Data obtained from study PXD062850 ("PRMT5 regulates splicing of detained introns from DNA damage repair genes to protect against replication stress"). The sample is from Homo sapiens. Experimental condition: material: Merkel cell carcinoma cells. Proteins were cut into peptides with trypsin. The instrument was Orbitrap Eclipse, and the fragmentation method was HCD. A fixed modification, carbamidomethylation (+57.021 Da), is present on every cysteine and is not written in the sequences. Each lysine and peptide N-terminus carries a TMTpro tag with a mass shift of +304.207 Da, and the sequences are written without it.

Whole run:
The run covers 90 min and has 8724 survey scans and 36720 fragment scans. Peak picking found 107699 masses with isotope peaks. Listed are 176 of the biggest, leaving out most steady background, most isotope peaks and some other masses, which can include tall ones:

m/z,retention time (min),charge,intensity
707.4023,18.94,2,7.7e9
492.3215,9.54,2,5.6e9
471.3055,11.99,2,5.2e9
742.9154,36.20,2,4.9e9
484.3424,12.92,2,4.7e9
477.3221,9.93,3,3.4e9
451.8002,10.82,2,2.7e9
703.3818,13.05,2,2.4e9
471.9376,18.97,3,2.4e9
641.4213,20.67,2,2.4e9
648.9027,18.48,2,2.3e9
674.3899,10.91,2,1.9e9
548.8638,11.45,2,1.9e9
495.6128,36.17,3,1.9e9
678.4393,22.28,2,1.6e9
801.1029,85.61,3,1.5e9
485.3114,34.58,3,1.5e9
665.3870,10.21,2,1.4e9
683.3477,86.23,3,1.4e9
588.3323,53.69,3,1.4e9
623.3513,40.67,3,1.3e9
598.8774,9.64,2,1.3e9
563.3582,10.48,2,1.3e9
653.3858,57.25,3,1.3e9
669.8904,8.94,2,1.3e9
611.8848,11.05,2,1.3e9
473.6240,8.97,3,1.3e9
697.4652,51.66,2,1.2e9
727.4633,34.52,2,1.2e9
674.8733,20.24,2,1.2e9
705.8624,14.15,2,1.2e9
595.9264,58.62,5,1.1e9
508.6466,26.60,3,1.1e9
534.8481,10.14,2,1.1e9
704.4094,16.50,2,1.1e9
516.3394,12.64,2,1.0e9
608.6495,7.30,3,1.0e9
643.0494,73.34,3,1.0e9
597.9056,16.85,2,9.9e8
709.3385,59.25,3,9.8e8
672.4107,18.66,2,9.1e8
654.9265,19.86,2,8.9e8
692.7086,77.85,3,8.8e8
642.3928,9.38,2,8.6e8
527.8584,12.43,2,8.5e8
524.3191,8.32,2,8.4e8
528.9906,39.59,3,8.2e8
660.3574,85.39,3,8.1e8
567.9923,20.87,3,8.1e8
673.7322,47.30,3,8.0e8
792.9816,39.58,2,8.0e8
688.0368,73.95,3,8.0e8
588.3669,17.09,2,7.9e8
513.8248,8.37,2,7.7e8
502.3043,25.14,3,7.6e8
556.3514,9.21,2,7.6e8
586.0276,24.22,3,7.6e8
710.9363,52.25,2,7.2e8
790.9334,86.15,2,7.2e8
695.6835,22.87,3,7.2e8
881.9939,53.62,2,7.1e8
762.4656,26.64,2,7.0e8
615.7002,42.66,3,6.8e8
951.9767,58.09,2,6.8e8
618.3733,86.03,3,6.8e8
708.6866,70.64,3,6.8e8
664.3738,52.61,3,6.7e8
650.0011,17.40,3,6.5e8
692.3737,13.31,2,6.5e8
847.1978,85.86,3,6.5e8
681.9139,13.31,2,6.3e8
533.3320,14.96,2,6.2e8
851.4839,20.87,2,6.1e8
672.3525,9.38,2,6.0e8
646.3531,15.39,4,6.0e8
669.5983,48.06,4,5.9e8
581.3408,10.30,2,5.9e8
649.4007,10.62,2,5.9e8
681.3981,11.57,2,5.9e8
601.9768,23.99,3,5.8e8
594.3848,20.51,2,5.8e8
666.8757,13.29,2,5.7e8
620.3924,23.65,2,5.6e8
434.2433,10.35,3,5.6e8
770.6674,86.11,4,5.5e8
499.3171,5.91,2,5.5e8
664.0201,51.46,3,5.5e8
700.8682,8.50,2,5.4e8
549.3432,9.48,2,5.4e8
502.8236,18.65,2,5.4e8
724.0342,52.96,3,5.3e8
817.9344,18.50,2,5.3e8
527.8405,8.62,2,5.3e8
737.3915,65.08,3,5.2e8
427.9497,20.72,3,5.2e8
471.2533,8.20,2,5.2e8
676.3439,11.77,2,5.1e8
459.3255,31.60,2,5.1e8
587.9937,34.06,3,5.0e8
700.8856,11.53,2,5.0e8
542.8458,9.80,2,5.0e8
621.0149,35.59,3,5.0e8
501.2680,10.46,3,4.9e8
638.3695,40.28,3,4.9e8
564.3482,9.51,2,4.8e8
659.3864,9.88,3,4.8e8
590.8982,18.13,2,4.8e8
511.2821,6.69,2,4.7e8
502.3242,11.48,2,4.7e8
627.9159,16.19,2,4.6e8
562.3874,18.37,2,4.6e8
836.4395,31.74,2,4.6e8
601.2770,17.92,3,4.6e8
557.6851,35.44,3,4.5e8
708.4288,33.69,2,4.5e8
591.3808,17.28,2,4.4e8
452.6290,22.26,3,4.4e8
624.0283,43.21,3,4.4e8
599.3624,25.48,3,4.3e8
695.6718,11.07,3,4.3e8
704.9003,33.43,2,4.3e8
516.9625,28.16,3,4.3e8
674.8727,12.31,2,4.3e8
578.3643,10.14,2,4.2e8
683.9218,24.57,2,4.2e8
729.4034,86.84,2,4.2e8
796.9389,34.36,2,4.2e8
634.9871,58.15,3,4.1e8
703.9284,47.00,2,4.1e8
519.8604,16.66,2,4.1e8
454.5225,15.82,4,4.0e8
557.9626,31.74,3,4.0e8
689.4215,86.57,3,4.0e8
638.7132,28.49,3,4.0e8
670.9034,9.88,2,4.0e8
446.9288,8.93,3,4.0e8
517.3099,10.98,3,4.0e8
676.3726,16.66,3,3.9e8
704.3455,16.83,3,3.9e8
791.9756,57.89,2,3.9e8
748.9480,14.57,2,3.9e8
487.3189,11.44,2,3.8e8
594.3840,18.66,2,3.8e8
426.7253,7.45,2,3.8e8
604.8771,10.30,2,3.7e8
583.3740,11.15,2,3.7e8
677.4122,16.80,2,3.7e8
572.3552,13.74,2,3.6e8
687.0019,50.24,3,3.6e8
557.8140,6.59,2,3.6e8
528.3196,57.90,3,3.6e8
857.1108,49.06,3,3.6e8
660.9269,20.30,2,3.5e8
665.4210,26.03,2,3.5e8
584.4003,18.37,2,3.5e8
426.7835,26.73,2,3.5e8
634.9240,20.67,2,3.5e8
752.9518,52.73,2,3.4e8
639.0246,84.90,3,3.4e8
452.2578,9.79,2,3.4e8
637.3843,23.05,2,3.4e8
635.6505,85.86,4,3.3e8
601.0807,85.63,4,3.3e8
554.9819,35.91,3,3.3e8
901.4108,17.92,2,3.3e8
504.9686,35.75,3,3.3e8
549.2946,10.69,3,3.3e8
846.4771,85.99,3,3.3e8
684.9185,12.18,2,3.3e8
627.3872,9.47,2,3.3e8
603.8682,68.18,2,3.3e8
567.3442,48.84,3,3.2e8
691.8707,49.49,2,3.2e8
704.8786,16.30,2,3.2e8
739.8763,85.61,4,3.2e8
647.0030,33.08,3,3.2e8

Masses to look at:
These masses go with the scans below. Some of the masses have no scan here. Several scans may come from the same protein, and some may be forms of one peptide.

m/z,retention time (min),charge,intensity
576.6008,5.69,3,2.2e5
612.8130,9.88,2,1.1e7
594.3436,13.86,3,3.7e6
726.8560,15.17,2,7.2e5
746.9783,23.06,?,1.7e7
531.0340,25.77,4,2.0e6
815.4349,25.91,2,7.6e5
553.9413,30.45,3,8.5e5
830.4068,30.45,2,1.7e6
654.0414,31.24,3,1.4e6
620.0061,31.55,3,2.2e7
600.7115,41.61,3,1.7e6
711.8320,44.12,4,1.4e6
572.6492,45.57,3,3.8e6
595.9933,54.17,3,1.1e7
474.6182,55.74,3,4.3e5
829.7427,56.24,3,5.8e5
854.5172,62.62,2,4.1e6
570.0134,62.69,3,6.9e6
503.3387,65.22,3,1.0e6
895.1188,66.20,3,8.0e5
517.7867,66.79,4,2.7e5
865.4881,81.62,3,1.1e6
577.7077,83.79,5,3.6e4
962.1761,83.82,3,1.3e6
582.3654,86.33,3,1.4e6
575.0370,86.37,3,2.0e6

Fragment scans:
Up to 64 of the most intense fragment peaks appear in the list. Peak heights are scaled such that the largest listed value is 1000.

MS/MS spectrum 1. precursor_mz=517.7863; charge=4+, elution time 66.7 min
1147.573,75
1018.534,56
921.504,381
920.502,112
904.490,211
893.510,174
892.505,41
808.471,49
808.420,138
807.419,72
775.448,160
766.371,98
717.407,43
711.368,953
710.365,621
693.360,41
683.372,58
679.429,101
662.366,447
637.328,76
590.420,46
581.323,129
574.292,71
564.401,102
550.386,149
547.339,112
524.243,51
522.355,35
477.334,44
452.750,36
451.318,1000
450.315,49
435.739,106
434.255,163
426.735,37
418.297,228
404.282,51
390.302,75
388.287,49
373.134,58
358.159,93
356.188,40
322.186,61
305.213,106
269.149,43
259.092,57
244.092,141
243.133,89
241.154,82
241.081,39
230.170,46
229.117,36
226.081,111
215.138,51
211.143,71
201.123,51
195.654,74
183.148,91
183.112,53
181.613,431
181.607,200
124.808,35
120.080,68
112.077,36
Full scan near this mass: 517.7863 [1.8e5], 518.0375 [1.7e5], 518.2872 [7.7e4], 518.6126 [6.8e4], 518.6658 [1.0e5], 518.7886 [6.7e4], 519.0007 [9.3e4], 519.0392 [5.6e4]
Fragment ions: 451.318: y1 | 662.366: b3 | 418.297: b1 | 904.490: b5 | 775.448: b4 | 550.386: y2 | 547.339: b2 | 305.213: whole tag | 679.429: y3 | 358.159: EDL internal | 390.302: a1 | 1147.573: b7 | 373.134: ENE internal | 1018.534: b6 | 808.471: y4
Potential peptides: {"IEDLENEIEEVK": "99%"}
From: Centromere protein H (CENPH, Q9H3R5)

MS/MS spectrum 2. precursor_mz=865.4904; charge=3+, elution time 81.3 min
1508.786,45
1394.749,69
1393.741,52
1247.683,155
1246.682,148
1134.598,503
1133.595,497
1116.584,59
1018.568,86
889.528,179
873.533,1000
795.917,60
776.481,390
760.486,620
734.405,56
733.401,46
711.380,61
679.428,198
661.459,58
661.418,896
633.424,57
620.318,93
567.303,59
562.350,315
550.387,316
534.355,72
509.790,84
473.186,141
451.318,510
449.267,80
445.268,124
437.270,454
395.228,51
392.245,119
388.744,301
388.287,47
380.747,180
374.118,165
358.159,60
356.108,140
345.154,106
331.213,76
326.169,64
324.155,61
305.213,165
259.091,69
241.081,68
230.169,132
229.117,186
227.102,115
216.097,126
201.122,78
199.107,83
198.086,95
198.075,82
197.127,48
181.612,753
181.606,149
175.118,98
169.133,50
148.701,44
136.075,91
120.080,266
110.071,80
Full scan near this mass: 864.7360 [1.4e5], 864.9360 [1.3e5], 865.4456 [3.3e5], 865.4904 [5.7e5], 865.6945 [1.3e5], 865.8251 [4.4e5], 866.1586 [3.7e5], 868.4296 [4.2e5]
Fragment ions: 873.533: y5 | 661.418: b4 | 760.486: b5 | 451.318: y1 | 1134.598: b8 13C | 1133.595: b8 | 437.270: y5^2+ | 776.481: y4 | 550.387: y2 | 562.350: b3 | 388.744: y4^2+ | 120.080: immonium F | 679.428: y3 | 229.117: VE internal | 889.528: b6 | 374.118: EED internal | 305.213: whole tag | 1247.683: b9 13C | 1246.682: b9 | 473.186: VEED internal | 356.108: EED-H2O internal | 216.097: NT internal | 392.245: b1 | 227.102: PE internal | 198.086: NT-H2O internal | 1018.568: b7 | 199.107: PE-CO internal | 449.267: b2 | 201.122: VE-CO internal | 331.213: y3-H2O^2+ | 534.355: a3 | 1394.749: b10 13C | 259.091: EE internal | 241.081: EE-H2O internal | 326.169: PEV internal | 324.155: PPE internal | 358.159: VEE internal | 633.424: a4 | 1393.741: b10
Potential peptides: {"SGLVVEEDLFNTLPPEVK": "99%"}
From: Volume-regulated anion channel subunit LRRC8A (LRRC8A, Q8IWT6)

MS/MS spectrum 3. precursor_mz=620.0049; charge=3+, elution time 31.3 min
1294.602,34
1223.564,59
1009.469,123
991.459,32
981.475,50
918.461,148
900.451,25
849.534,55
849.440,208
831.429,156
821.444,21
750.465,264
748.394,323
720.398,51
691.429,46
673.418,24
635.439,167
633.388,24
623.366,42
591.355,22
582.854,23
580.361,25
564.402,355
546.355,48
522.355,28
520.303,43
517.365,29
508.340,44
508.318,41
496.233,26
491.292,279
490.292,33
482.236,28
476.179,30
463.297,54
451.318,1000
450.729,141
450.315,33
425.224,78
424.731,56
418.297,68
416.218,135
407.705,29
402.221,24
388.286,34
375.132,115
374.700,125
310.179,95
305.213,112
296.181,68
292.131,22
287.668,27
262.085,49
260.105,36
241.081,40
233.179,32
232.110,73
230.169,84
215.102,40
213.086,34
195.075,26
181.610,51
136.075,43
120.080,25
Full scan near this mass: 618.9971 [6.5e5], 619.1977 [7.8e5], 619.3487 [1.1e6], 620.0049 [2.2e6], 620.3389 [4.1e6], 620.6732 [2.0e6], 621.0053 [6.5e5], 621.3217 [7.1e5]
Fragment ions: 451.318: y1 | 564.402: y2 | 748.394: b3 | 491.292: b1 | 750.465: y4 | 849.440: b4 | 635.439: y3 | 831.429: b4-H2O | 1009.469: b5 | 375.132: CVD internal | 305.213: whole tag | 232.110: CV-CO internal | 1223.564: b7 | 849.534: y5 | 463.297: a1 | 720.398: a3 | 981.475: a5 | 262.085: TC internal | 215.102: VD internal | 260.105: CV internal | 1294.602: b8 | 991.459: b5-H2O | 476.179: TCVD internal | 591.355: a2 | 821.444: a4
Potential peptides: {"WQETCVDAIK": "99%"}
From: BAR/IMD domain-containing adapter protein 2-like 1 (BAIAP2L1, Q9UHR4)

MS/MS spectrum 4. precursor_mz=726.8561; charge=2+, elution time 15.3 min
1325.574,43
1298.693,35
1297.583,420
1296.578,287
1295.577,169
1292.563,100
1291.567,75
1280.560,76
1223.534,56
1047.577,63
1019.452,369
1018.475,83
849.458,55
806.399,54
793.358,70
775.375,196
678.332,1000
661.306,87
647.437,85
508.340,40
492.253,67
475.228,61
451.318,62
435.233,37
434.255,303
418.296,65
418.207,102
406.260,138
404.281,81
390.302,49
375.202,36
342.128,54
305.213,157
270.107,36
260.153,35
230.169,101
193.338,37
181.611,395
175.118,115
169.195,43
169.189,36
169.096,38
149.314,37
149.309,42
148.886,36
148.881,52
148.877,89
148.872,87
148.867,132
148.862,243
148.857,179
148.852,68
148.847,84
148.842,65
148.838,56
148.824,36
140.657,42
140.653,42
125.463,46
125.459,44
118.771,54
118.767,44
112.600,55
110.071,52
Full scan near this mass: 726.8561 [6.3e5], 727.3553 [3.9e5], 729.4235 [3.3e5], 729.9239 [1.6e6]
Fragment ions: 678.332: y5 | 1019.452: y8 | 434.255: b1 | 775.375: b4 | 305.213: whole tag | 406.260: a1 | 175.118: y1 | 418.207: y3-NH3 | 661.306: y5-NH3 | 1018.475: b6 | 793.358: y6 | 492.253: y4 | 475.228: y4-NH3 | 342.128: PED internal | 435.233: y3
Potential peptides: {"EPEDWGPYR": "99%"}
From: Spermatogenesis-associated protein 33 (SPATA33, Q96N06)

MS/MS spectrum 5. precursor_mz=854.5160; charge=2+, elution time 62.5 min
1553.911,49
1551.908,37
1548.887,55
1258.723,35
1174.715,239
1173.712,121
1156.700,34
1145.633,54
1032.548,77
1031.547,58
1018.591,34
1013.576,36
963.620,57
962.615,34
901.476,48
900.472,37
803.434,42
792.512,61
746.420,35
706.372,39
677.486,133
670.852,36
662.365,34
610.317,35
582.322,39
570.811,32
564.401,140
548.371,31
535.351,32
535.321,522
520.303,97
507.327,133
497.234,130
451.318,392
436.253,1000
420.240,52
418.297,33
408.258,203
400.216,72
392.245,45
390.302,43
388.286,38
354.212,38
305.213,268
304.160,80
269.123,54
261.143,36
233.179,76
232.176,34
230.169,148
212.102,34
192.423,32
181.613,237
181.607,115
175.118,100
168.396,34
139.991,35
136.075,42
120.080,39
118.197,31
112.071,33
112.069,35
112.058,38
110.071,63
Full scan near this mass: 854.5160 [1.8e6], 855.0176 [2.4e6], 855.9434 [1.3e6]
Fragment ions: 436.253: b1 | 535.321: b2 | 451.318: y1 | 305.213: whole tag | 408.258: a1 | 564.401: y2 | 507.327: a2 | 677.486: y3 | 497.234: PNGLD internal | 1173.712: y8 | 792.512: y4 | 1031.547: b7 | 269.123: PNG internal | 803.434: b5 | 746.420: b4 | 610.317: PNGLDI internal | 212.102: PN internal | 962.615: y6
Potential peptides: {"MVPNGLDILK": "99%"}
From: Glycogen debranching enzyme (AGL, P35573)

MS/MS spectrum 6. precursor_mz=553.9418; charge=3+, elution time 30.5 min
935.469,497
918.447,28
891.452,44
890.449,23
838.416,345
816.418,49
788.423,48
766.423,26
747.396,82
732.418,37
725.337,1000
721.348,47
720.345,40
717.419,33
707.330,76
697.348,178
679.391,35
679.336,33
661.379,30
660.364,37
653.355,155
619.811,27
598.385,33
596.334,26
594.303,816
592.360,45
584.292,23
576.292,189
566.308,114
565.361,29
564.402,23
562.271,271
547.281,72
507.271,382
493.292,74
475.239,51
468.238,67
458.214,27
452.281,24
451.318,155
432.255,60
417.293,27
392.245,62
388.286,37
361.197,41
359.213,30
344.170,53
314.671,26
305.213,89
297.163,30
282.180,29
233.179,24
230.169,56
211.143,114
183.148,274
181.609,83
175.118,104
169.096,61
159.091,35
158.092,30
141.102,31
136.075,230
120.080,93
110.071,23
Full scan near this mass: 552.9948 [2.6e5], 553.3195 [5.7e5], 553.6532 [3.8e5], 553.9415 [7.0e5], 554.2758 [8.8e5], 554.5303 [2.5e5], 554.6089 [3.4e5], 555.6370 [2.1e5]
Fragment ions: 725.337: b4 | 594.303: b3 | 507.271: b2 | 838.416: y6 | 183.148: PL-CO internal | 562.271: y4 | 136.075: immonium Y | 576.292: b3-H2O | 697.348: a4 | 566.308: a3 | 211.143: PL internal | 175.118: y1 | 305.213: whole tag | 707.330: b4-H2O | 468.238: y7^2+ | 392.245: b1 | 344.170: y2-NH3 | 475.239: y3 | 361.197: y2 | 159.091: immonium W | 158.092: y1-NH3 | 918.447: y7-NH3 | 458.214: y3-NH3
Potential peptides: {"SDSMPLYSNWR": "99%"}
From: Protein furry homolog-like (FRYL, O94915)

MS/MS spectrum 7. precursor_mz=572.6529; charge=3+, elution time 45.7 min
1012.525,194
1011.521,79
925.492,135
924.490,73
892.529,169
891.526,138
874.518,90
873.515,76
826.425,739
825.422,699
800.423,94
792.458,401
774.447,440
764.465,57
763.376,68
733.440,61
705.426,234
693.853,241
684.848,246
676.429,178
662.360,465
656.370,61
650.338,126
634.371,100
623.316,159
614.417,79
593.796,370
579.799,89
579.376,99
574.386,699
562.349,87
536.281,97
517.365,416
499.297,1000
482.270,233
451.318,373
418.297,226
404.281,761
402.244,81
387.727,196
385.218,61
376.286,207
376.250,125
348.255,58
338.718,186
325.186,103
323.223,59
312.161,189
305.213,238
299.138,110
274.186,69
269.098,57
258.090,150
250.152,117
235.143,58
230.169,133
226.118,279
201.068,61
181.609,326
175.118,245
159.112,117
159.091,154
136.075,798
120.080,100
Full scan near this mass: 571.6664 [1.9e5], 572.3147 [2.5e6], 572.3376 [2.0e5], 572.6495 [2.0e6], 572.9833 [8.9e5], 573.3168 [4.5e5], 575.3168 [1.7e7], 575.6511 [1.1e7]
Fragment ions: 499.297: y4 | 136.075: immonium Y | 404.281: b1 | 826.425: y6 13C | 574.386: b3 | 825.422: y6 | 662.360: y5 | 774.447: b5-H2O | 517.365: b2 | 792.458: b5 | 226.118: PQ internal | 175.118: y1 | 305.213: whole tag | 705.426: b4 | 482.270: y4-NH3 | 376.286: a1 | 891.526: b6 | 250.152: y4^2+ | 325.186: PQV internal | 402.244: y3 | 1011.521: y8 | 873.515: b6-H2O | 924.490: y7 | 274.186: y2 | 385.218: y3-NH3 | 764.465: a5
Potential peptides: {"VIGMSVYYPQVR": "99%"}
From: Protein furry homolog-like (FRYL, O94915)

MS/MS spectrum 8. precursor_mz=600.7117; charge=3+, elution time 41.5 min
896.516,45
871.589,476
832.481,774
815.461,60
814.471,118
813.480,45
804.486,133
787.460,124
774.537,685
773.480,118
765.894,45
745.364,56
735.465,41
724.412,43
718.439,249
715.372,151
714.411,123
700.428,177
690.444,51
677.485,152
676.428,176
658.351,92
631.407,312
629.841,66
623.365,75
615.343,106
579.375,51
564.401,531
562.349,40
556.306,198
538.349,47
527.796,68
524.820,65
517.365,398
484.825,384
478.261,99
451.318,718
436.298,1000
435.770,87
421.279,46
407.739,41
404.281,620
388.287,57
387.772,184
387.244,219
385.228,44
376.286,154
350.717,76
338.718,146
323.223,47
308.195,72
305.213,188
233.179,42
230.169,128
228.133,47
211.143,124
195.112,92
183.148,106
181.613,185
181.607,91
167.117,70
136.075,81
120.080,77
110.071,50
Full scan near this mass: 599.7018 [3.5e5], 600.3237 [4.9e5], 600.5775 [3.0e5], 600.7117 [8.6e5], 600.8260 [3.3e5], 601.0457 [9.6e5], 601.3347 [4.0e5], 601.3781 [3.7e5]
Fragment ions: 436.298: y5^2+ | 832.481: b5 | 451.318: y1 | 774.537: y4 | 404.281: b1 | 564.401: y2 | 871.589: y5 | 517.365: b2 | 484.825: y6^2+ | 631.407: b3 | 718.439: b4 | 305.213: whole tag | 387.772: y4^2+ | 700.428: b4-H2O | 376.286: a1 | 677.485: y3 | 804.486: a5 | 211.143: PI internal | 814.471: b5-H2O | 183.148: PI-CO internal | 195.112: PP internal | 308.195: PPI internal | 167.117: PP-CO internal | 815.461: b5-NH3 | 690.444: a4 | 228.133: LN internal | 421.279: PPII internal
Potential peptides: {"VLNSNPPPIIK": "99%"}
From: Nucleoporin NDC1 (NDC1, Q9BTX1)

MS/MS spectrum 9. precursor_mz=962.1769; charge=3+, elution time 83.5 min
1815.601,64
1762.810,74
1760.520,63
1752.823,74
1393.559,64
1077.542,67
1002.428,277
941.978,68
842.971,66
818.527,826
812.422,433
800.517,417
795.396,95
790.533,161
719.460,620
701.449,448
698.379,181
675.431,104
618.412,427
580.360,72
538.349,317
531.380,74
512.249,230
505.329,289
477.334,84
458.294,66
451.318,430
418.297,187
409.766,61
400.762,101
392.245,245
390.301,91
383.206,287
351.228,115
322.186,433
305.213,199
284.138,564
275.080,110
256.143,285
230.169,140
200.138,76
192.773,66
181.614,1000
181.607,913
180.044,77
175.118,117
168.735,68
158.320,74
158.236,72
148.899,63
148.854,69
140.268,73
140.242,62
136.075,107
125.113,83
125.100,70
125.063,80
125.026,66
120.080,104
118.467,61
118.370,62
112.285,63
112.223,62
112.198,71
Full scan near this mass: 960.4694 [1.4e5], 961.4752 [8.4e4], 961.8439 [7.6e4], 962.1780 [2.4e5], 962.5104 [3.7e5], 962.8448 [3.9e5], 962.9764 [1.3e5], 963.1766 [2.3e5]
Fragment ions: 818.527: b5 | 719.460: b4 | 701.449: b4-H2O | 812.422: y4 | 451.318: y1 | 618.412: b3 | 800.517: b5-H2O | 538.349: y2 | 505.329: b2 | 383.206: VPW internal | 392.245: b1 | 512.249: PWVE internal | 305.213: whole tag | 698.379: y3 | 790.533: a5 | 795.396: y4-NH3 | 477.334: a2
Potential peptides: {"SILTVPWVELGGECNINCSK": "90%"}
From: Oxysterol-binding protein-related protein 9 (OSBPL9, Q96SU4)

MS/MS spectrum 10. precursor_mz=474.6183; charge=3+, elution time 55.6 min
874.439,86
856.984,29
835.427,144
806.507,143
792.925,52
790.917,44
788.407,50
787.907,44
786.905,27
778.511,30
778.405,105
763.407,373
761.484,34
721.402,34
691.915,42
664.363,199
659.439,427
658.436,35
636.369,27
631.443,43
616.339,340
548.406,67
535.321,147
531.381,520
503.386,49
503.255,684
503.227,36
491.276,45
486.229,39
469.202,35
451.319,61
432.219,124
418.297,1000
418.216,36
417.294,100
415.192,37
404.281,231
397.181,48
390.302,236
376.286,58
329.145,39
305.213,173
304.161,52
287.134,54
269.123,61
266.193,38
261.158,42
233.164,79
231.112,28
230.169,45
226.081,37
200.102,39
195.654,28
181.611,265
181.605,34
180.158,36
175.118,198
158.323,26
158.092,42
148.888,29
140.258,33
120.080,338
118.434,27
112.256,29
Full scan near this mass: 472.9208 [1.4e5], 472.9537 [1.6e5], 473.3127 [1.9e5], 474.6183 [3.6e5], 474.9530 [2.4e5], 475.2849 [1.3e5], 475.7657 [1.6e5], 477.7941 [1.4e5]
Fragment ions: 418.297: b1 | 503.255: y4 | 531.381: b2 | 659.439: b3 | 763.407: y6 | 616.339: y5 | 120.080: immonium F | 390.302: a1 | 175.118: y1 | 305.213: whole tag | 806.507: b4 | 432.219: y3 | 874.439: y7-NH3 | 233.164: FI-CO internal | 287.134: y2-NH3 | 304.161: y2 | 503.386: a2 | 631.443: a3 | 158.092: y1-NH3 | 261.158: FI internal | 329.145: AQE internal | 200.102: AQ internal | 486.229: y4-NH3 | 415.192: y3-NH3 | 778.511: a4
Potential peptides: {"IIQFIAQER": "99%"}
From: Protein furry homolog-like (FRYL, O94915) (or a close relative)

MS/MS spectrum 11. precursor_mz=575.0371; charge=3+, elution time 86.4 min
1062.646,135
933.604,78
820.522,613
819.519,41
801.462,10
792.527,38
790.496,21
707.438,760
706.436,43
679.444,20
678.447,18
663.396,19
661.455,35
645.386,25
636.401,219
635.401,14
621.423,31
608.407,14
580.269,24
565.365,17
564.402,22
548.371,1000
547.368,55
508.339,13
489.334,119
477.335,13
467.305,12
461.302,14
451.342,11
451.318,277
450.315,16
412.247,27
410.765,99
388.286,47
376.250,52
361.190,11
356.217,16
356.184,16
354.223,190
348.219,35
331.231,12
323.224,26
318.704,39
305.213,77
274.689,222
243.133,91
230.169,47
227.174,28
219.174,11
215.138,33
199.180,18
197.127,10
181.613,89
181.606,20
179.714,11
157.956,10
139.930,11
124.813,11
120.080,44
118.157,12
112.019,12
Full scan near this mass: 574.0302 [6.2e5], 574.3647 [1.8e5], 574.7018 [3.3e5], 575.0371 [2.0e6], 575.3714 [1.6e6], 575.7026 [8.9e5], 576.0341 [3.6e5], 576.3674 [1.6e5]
Fragment ions: 548.371: y2 | 707.438: b4 | 820.522: b5 | 451.318: y1 | 274.689: y2^2+ | 636.401: b3 | 1062.646: b7 | 489.334: b2 | 243.133: LE internal | 933.604: b6 | 305.213: whole tag | 376.250: b1 | 120.080: immonium F | 792.527: a5 | 661.455: y3 | 215.138: LE-CO internal | 227.174: LL internal | 790.496: y4 | 679.444: a4 | 199.180: LL-CO internal | 356.217: LLE internal | 608.407: a3 | 331.231: y3^2+
Potential peptides: {"ALFALLEIPK": "99%"}
From: Protein furry homolog-like (FRYL, O94915)

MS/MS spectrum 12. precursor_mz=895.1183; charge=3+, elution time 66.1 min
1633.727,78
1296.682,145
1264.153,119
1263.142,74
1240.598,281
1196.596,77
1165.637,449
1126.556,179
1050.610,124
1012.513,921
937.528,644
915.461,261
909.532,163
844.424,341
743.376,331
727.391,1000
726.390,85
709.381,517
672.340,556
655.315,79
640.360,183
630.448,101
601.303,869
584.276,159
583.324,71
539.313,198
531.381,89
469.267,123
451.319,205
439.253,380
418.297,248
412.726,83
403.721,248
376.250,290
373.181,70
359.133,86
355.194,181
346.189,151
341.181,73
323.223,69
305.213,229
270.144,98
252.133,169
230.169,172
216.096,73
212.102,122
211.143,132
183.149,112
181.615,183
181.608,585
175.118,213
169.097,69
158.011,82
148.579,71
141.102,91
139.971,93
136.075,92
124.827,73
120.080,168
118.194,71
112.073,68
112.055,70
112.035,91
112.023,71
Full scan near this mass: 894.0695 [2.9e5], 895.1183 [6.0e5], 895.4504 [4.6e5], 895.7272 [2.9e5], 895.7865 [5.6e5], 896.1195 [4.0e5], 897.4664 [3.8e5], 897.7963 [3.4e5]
Fragment ions: 727.391: b4 | 1012.513: y10 | 601.303: y5 | 937.528: b6 | 672.340: y6 | 709.381: b4-H2O | 1165.637: b8 | 439.253: PLID internal | 844.424: y8 | 743.376: y7 | 376.250: b1 | 1240.598: y12 | 915.461: y9 | 305.213: whole tag | 175.118: y1 | 539.313: b2 | 640.360: b3 | 1126.556: y11 | 252.133: PAT-H2O internal | 120.080: immonium F | 909.532: a6 | 584.276: y5-NH3 | 1296.682: b9 | 211.143: PL internal | 1050.610: b7 | 212.102: NP internal | 183.149: PL-CO internal | 270.144: PAT internal | 136.075: immonium Y | 141.102: PA-CO internal | 655.315: y6-NH3 | 1633.727: y15 | 341.181: PATA internal | 216.096: SQ internal | 373.181: y3-NH3 | 169.097: PA internal
Potential peptides: {"AYTSPLIDMFNNPATAAPNSQR": "99%"}
From: BAR/IMD domain-containing adapter protein 2-like 1 (BAIAP2L1, Q9UHR4)

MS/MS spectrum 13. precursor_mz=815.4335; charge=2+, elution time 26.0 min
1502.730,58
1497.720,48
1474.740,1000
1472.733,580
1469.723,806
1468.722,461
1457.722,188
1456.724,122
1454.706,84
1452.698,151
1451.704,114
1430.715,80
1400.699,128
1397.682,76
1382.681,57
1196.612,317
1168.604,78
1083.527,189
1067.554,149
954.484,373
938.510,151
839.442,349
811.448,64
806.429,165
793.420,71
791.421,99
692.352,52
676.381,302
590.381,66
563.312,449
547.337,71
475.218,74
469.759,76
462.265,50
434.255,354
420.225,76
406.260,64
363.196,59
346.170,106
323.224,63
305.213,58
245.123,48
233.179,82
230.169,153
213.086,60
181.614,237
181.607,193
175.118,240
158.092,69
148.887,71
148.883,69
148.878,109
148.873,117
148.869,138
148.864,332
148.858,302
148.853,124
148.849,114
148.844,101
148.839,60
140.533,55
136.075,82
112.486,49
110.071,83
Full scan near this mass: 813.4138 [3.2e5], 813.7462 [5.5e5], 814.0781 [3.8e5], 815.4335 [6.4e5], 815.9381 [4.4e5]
Fragment ions: 563.312: y5 | 954.484: y8 | 434.255: b1 | 839.442: b4 | 1196.612: y10 | 676.381: b3 | 175.118: y1 | 1083.527: y9 | 806.429: p-H2O^2+ | 938.510: b5 | 1067.554: b6 | 346.170: y3-NH3 | 791.421: y7 | 136.075: immonium Y | 1168.604: b7 | 547.337: b2 | 158.092: y1-NH3 | 406.260: a1 | 811.448: a4 | 363.196: y3 | 305.213: whole tag | 692.352: y6 | 462.265: y4 | 245.123: y2-NH3
Potential peptides: {"EIEYVETVTSR": "99%"}
From: BAR/IMD domain-containing adapter protein 2-like 1 (BAIAP2L1, Q9UHR4)

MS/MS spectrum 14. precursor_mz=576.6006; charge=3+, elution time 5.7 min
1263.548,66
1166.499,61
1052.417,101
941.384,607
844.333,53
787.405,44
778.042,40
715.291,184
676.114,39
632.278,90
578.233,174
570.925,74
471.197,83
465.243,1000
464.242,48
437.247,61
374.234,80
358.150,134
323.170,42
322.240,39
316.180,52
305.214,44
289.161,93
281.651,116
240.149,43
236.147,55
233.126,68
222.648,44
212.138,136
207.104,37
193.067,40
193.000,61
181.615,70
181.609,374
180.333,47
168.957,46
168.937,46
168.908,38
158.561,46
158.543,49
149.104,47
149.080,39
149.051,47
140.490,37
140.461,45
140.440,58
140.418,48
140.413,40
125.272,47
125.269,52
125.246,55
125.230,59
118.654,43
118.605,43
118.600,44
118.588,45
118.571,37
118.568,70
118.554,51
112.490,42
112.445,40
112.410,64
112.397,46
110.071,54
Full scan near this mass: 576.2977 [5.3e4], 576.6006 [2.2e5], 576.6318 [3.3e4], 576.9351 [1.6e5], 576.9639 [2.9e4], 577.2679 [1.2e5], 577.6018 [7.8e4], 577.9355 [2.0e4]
Fragment ions: 465.243: b1 | 941.384: y8 | 715.291: y6 | 578.233: y5 | 358.150: y6^2+ | 1052.417: y9-NH3 | 289.161: y3 | 632.278: y11^2+ | 471.197: y8^2+ | 570.925: p-NH3^3+ | 1263.548: y11 | 437.247: a1 | 1166.499: y10 | 110.071: immonium H | 844.333: y7 | 787.405: b4 | 305.214: whole tag | 323.170: PPQ internal
Potential peptides: {"CPPQPEHCEGGR": "99%"}
From: Serine protease HTRA1 (HTRA1, Q92743)

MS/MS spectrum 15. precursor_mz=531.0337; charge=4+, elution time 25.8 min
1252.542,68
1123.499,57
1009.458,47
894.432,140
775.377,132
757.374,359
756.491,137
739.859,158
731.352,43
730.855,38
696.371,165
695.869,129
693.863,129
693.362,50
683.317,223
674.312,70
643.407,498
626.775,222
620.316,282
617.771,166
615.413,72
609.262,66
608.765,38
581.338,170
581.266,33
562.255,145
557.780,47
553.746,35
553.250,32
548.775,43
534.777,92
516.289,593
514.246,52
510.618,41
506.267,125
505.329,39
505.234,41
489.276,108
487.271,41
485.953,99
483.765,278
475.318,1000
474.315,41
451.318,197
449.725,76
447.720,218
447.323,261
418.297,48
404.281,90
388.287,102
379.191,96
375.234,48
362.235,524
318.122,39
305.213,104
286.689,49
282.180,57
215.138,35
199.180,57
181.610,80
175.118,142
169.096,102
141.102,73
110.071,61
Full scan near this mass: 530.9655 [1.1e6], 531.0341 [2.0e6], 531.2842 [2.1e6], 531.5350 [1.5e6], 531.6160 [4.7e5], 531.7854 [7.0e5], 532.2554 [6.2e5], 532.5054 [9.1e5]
Fragment ions: 475.318: b2 | 362.235: b1 | 643.407: b4 | 757.374: y6 | 620.316: y5 | 447.323: a2 | 683.317: y11^2+ | 626.775: y10^2+ | 447.720: y7^2+ | 617.771: y10-H2O^2+ | 739.859: y12^2+ | 562.255: y9^2+ | 175.118: y1 | 894.432: y7 | 756.491: b5 | 775.377: y13^2+ | 489.276: y4 | 305.213: whole tag | 169.096: PA internal | 379.191: y6^2+ | 141.102: PA-CO internal | 615.413: a4 | 674.312: y11-H2O^2+ | 1252.542: y10 | 110.071: immonium H | 1123.499: y9 | 282.180: IPA internal | 375.234: y3 | 1009.458: y8 | 731.352: y12-NH3^2+ | 505.234: y8^2+ | 730.855: y12-H2O^2+ | 553.746: y9-NH3^2+ | 553.250: y9-H2O^2+
Potential peptides: {"GIPALIENDHHMNSIR": "99%"}
From: Glycogen debranching enzyme (AGL, P35573)

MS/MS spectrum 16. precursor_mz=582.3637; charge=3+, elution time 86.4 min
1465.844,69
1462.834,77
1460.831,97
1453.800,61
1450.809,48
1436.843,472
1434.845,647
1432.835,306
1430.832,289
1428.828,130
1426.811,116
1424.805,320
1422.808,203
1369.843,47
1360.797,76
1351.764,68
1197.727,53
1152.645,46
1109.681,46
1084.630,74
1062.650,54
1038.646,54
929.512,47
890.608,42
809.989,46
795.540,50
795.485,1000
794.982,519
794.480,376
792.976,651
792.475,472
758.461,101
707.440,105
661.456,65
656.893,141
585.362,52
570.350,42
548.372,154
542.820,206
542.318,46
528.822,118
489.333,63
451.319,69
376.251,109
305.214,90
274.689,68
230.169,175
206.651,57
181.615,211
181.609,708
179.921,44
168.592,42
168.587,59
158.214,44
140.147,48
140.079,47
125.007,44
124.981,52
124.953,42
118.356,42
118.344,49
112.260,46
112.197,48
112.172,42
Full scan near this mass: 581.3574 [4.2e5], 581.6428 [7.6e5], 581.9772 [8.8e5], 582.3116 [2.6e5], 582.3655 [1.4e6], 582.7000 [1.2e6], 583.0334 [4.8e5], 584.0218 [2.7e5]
Fragment ions: 548.372: y2 | 376.251: b1 | 707.440: b4 | 305.214: whole tag | 1084.630: b7 | 451.319: y1 | 274.689: y2^2+ | 661.456: y3 | 489.333: b2 | 1038.646: y6 | 1369.843: y9 | 1109.681: y7
Potential peptides: {"ALFALLEIPK plus a sodium ion in place of a proton (+21.982 Da), site not determined": "40%"}
From: Protein furry homolog-like (FRYL, O94915), if the peptide is right

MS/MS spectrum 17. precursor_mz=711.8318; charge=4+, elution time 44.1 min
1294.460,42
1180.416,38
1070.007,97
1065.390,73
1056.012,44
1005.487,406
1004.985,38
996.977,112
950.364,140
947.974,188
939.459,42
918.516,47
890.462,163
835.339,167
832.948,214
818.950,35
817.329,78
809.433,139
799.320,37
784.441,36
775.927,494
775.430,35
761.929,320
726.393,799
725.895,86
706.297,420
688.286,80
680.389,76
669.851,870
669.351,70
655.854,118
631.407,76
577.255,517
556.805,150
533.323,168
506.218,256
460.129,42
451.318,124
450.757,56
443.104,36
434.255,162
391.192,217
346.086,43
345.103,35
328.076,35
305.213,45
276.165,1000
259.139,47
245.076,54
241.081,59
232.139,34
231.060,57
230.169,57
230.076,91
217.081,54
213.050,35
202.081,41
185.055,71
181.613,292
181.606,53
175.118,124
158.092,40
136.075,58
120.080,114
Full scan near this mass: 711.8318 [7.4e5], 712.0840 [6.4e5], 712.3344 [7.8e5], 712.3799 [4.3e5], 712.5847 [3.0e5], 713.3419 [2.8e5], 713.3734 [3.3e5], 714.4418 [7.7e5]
Fragment ions: 276.165: y2 | 669.851: b8^2+ | 726.393: b9^2+ | 577.255: y5 | 775.927: b10^2+ | 706.297: y6 | 1005.487: b14^2+ | 506.218: y4 | 391.192: y3 | 832.948: b11^2+ | 947.974: b13^2+ | 533.323: b2 | 835.339: y7 | 890.462: b12^2+ | 434.255: b1 | 556.805: b6^2+ | 950.364: y8 | 809.433: b4 | 175.118: y1 | 120.080: immonium F | 996.977: b14-NH3^2+ | 1070.007: b15^2+ | 230.076: ND internal | 688.286: y6-H2O | 817.329: y7-H2O | 680.389: b3 | 1065.390: y9 | 231.060: DD internal | 217.081: DT internal | 245.076: DE internal | 259.139: y2-NH3 | 305.213: whole tag | 346.086: DDD internal | 1294.460: y11 | 939.459: b13-NH3^2+ | 460.129: NDDD internal | 202.081: ND-CO internal | 158.092: y1-NH3 | 1180.416: y10 | 345.103: NDD internal
Potential peptides: {"EVFEFRPELVNDDDEEADDTR": "99%"}
From: Zinc finger CCCH domain-containing protein 15 (ZC3H15, Q8WU90)

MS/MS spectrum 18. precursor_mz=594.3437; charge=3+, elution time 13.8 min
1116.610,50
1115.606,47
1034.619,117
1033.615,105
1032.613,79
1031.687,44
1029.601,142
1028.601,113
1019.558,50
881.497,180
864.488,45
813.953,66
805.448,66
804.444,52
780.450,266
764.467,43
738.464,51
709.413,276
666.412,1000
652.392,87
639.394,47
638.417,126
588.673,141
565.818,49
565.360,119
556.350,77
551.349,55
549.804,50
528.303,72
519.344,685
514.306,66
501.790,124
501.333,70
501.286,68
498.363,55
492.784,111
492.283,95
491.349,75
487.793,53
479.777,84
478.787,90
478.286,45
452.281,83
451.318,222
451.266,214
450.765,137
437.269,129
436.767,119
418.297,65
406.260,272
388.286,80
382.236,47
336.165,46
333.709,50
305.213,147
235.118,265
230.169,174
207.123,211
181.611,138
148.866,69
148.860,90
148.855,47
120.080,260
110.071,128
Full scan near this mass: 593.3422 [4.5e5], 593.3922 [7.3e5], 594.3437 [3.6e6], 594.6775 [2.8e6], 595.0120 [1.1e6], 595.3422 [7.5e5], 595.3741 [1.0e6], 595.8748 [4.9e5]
Fragment ions: 666.412: b3 | 519.344: b2 | 709.413: y4 | 406.260: b1 | 780.450: y5 | 235.118: PH internal | 120.080: immonium F | 451.318: y1 | 207.123: PH-CO internal | 881.497: y6 | 305.213: whole tag | 450.765: b5^2+ | 110.071: immonium H | 638.417: a3 | 565.360: y2 | 492.784: b6-H2O^2+ 13C | 492.283: b6-H2O^2+ | 652.392: y3 | 491.349: a2 | 501.333: b2-H2O | 501.286: b6^2+ | 1116.610: y8 13C | 1115.606: y8 | 336.165: PHT internal
Potential peptides: {"TIFPHTAGSNK": "99%"}
From: BAR/IMD domain-containing adapter protein 2-like 1 (BAIAP2L1, Q9UHR4)

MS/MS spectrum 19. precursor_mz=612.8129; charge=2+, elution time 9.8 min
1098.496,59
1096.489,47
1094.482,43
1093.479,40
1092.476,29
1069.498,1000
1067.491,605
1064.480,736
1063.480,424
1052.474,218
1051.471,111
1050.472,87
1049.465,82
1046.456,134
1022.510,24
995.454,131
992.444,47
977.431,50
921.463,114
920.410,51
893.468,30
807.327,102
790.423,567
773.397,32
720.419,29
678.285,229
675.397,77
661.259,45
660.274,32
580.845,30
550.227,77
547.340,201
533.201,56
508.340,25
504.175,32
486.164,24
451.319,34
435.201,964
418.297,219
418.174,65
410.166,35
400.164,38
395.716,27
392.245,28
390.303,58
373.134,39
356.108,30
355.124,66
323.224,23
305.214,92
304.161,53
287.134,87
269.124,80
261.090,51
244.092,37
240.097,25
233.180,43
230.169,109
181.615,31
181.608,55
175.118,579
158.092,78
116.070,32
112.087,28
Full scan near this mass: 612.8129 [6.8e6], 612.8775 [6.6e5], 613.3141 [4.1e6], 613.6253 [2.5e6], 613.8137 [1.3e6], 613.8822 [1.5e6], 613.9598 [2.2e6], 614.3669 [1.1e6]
Fragment ions: 435.201: y3 | 175.118: y1 | 790.423: b4 | 678.285: y5 | 418.297: b1 | 547.340: b2 | 921.463: b5 | 807.327: y6 | 305.214: whole tag | 287.134: y2-NH3 | 158.092: y1-NH3 | 550.227: y4 | 675.397: b3 | 355.124: EQD-H2O internal | 418.174: y3-NH3 | 390.303: a1 | 533.201: y4-NH3 | 304.161: y2 | 261.090: ME internal | 661.259: y5-NH3 | 373.134: EQD internal | 244.092: QD internal | 504.175: EQDM internal | 773.397: b4-NH3 | 660.274: y5-H2O | 893.468: a5 | 112.087: immonium R-NH3
Potential peptides: {"LEQDMER": "99%"}
From: Zinc finger CCCH domain-containing protein 15 (ZC3H15, Q8WU90)

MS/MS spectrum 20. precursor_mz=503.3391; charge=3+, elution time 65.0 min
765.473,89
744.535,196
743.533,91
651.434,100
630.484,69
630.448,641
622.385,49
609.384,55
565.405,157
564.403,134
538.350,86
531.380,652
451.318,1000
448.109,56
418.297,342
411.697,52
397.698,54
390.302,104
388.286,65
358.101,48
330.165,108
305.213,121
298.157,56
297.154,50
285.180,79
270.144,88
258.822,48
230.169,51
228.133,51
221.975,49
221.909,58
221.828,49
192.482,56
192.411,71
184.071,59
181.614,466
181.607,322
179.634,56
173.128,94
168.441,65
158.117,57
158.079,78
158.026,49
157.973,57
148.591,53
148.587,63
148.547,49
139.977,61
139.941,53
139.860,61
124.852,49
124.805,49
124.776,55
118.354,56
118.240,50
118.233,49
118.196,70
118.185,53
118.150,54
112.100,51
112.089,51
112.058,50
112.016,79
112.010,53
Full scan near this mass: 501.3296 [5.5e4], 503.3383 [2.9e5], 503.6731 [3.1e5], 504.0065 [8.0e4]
Fragment ions: 451.318: y1 | 531.380: b2 | 630.448: b3 | 418.297: b1 | 564.403: y2 | 305.213: whole tag | 390.302: a1 | 651.434: y3 | 743.533: b4 | 765.473: y4 | 228.133: LN internal
Potential peptides: {"LIVLNSLK": "60%", "LLVLNSLK": "40%"}
From: Volume-regulated anion channel subunit LRRC8A (LRRC8A, Q8IWT6) (or a close relative)

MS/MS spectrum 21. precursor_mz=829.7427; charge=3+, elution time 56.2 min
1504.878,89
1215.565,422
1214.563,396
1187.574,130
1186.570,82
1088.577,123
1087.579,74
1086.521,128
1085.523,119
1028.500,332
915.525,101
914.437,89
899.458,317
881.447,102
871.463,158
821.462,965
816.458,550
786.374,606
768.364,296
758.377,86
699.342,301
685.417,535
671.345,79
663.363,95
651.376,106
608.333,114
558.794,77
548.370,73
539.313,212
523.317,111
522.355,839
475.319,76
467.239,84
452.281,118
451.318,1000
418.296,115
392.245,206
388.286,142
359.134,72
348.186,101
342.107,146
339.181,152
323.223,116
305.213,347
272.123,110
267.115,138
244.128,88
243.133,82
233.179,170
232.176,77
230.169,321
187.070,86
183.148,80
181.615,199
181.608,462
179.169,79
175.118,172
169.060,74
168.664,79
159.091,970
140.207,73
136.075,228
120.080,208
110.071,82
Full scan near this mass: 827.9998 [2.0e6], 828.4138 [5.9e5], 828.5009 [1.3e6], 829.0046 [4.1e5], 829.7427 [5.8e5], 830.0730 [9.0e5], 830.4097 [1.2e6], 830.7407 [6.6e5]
Fragment ions: 451.318: y1 | 159.091: immonium W | 522.355: y2 | 786.374: b4 | 816.458: y4 | 685.417: y3 | 1215.565: b8 13C | 1214.563: b8 | 305.213: whole tag | 1028.500: b6 | 899.458: b5 | 699.342: b3 | 768.364: b4-H2O | 136.075: immonium Y | 539.313: b2 | 120.080: immonium F | 392.245: b1 | 871.463: a5 | 1086.521: b7 13C | 1085.523: b7 | 272.123: N[Deamidated]GV internal | 881.447: b5-H2O | 915.525: y5 | 758.377: a4 | 187.070: EG internal | 1186.570: a8 | 243.133: IE internal | 671.345: a3 | 169.060: EG-H2O internal | 1087.579: y7 | 359.134: WN[Deamidated]G internal
Potential peptides: {"SFCSIEGEWN[Deamidated]GVMYAK": "90%"}
From: Oxysterol-binding protein-related protein 9 (OSBPL9, Q96SU4)

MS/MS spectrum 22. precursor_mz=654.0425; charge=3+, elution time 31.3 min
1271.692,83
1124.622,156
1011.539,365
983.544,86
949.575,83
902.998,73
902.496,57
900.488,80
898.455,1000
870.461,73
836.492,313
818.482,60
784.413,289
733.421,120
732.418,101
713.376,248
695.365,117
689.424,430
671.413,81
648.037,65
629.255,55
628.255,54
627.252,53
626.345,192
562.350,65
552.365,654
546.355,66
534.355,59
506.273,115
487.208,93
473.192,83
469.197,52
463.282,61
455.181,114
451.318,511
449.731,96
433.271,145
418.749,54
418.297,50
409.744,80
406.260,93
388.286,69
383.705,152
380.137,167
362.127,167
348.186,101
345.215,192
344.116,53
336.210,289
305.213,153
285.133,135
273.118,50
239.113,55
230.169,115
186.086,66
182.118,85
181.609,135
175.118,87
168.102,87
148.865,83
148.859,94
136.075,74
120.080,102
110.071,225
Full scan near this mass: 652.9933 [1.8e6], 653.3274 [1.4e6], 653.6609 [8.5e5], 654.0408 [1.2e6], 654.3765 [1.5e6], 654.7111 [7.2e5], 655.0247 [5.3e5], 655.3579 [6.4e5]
Fragment ions: 898.455: b6 | 552.365: y2 | 451.318: y1 | 689.424: y3 | 1011.539: b7 | 836.492: y4 | 336.210: y3-H2O^2+ | 784.413: b5 | 713.376: b4 | 110.071: immonium H | 626.345: b3 | 345.215: y3^2+ | 1124.622: b8 | 305.213: whole tag | 285.133: FH internal | 695.365: b4-H2O | 120.080: immonium F | 406.260: b1 | 983.544: a7 | 1271.692: b9 | 949.575: y5 | 671.413: y3-H2O | 409.744: y4-H2O^2+ | 136.075: immonium Y | 870.461: a6 | 186.086: AN internal | 648.037: p-H2O^3+ | 463.282: b2 | 818.482: y4-H2O | 534.355: y2-H2O | 239.113: HT internal | 418.749: y4^2+ | 273.118: SAN internal
Potential peptides: {"TGYSANIIFHTK": "99%"}
From: Oxysterol-binding protein-related protein 9 (OSBPL9, Q96SU4)

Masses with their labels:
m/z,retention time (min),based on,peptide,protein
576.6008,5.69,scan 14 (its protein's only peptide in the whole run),CPPQPEHCEGGR,HTRA1 (rests on one peptide)
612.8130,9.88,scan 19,LEQDMER,ZC3H15
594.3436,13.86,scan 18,TIFPHTAGSNK,BAIAP2L1
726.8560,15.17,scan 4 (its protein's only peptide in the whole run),EPEDWGPYR,SPATA33 (rests on one peptide)
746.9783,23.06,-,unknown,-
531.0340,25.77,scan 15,GIPALIENDHHMNSIR,AGL
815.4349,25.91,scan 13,EIEYVETVTSR,BAIAP2L1
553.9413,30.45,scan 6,SDSMPLYSNWR,FRYL
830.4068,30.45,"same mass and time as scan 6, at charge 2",SDSMPLYSNWR,FRYL
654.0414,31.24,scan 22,TGYSANIIFHTK,OSBPL9
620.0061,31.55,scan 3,WQETCVDAIK,BAIAP2L1
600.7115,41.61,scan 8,VLNSNPPPIIK,NDC1
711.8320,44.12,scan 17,EVFEFRPELVNDDDEEADDTR,ZC3H15
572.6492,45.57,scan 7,VIGMSVYYPQVR,FRYL
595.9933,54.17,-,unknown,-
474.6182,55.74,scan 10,IIQFIAQER,FRYL (or a close relative)
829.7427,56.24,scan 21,SFCSIEGEWN[Deamidated]GVMYAK,OSBPL9
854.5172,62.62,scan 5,MVPNGLDILK,AGL
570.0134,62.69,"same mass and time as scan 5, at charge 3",MVPNGLDILK,AGL
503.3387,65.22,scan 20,LIVLNSLK (I or L uncertain),LRRC8A (or a close relative)
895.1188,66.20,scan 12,AYTSPLIDMFNNPATAAPNSQR,BAIAP2L1
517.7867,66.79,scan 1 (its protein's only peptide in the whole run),IEDLENEIEEVK,CENPH (rests on one peptide)
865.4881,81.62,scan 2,SGLVVEEDLFNTLPPEVK,LRRC8A
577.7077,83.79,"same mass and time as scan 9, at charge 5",SILTVPWVELGGECNINCSK,OSBPL9
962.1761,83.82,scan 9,SILTVPWVELGGECNINCSK,OSBPL9
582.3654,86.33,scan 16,"ALFALLEIPK, carrying a sodium ion in place of a proton (+21.982 Da) at an undetermined site (only a guess)","FRYL, if the peptide is right"
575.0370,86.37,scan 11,ALFALLEIPK,FRYL

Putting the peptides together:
- Scans 2 and 20: 2 peptides of Volume-regulated anion channel subunit LRRC8A (LRRC8A, Q8IWT6). These scans cover residues 581-588 and 782-799 of its 810 residues. 1 of the peptides could also come from a close relative.
- Scans 3, 12, 13 and 18: 4 peptides of BAR/IMD domain-containing adapter protein 2-like 1 (BAIAP2L1, Q9UHR4). These scans cover residues 160-170, 225-234, 292-313 and 346-356 of its 511 residues.
- Scans 5 and 15: 2 peptides of Glycogen debranching enzyme (AGL, P35573). These scans cover residues 270-285 and 1167-1176 of its 1532 residues.
- Scans 6, 7, 10 and 11: 4 peptides of Protein furry homolog-like (FRYL, O94915). These scans cover residues 410-418, 501-512, 715-724 and 1545-1555 of its 3013 residues. 1 of the peptides could also come from a close relative. Scan 16 may belong here too.
- Scans 9, 21 and 22: 3 peptides of Oxysterol-binding protein-related protein 9 (OSBPL9, Q96SU4). These scans cover residues 564-595 and 617-632 of its 736 residues.
- Scans 17 and 19: 2 peptides of Zinc finger CCCH domain-containing protein 15 (ZC3H15, Q8WU90). These scans cover residues 270-276 and 293-313 of its 426 residues.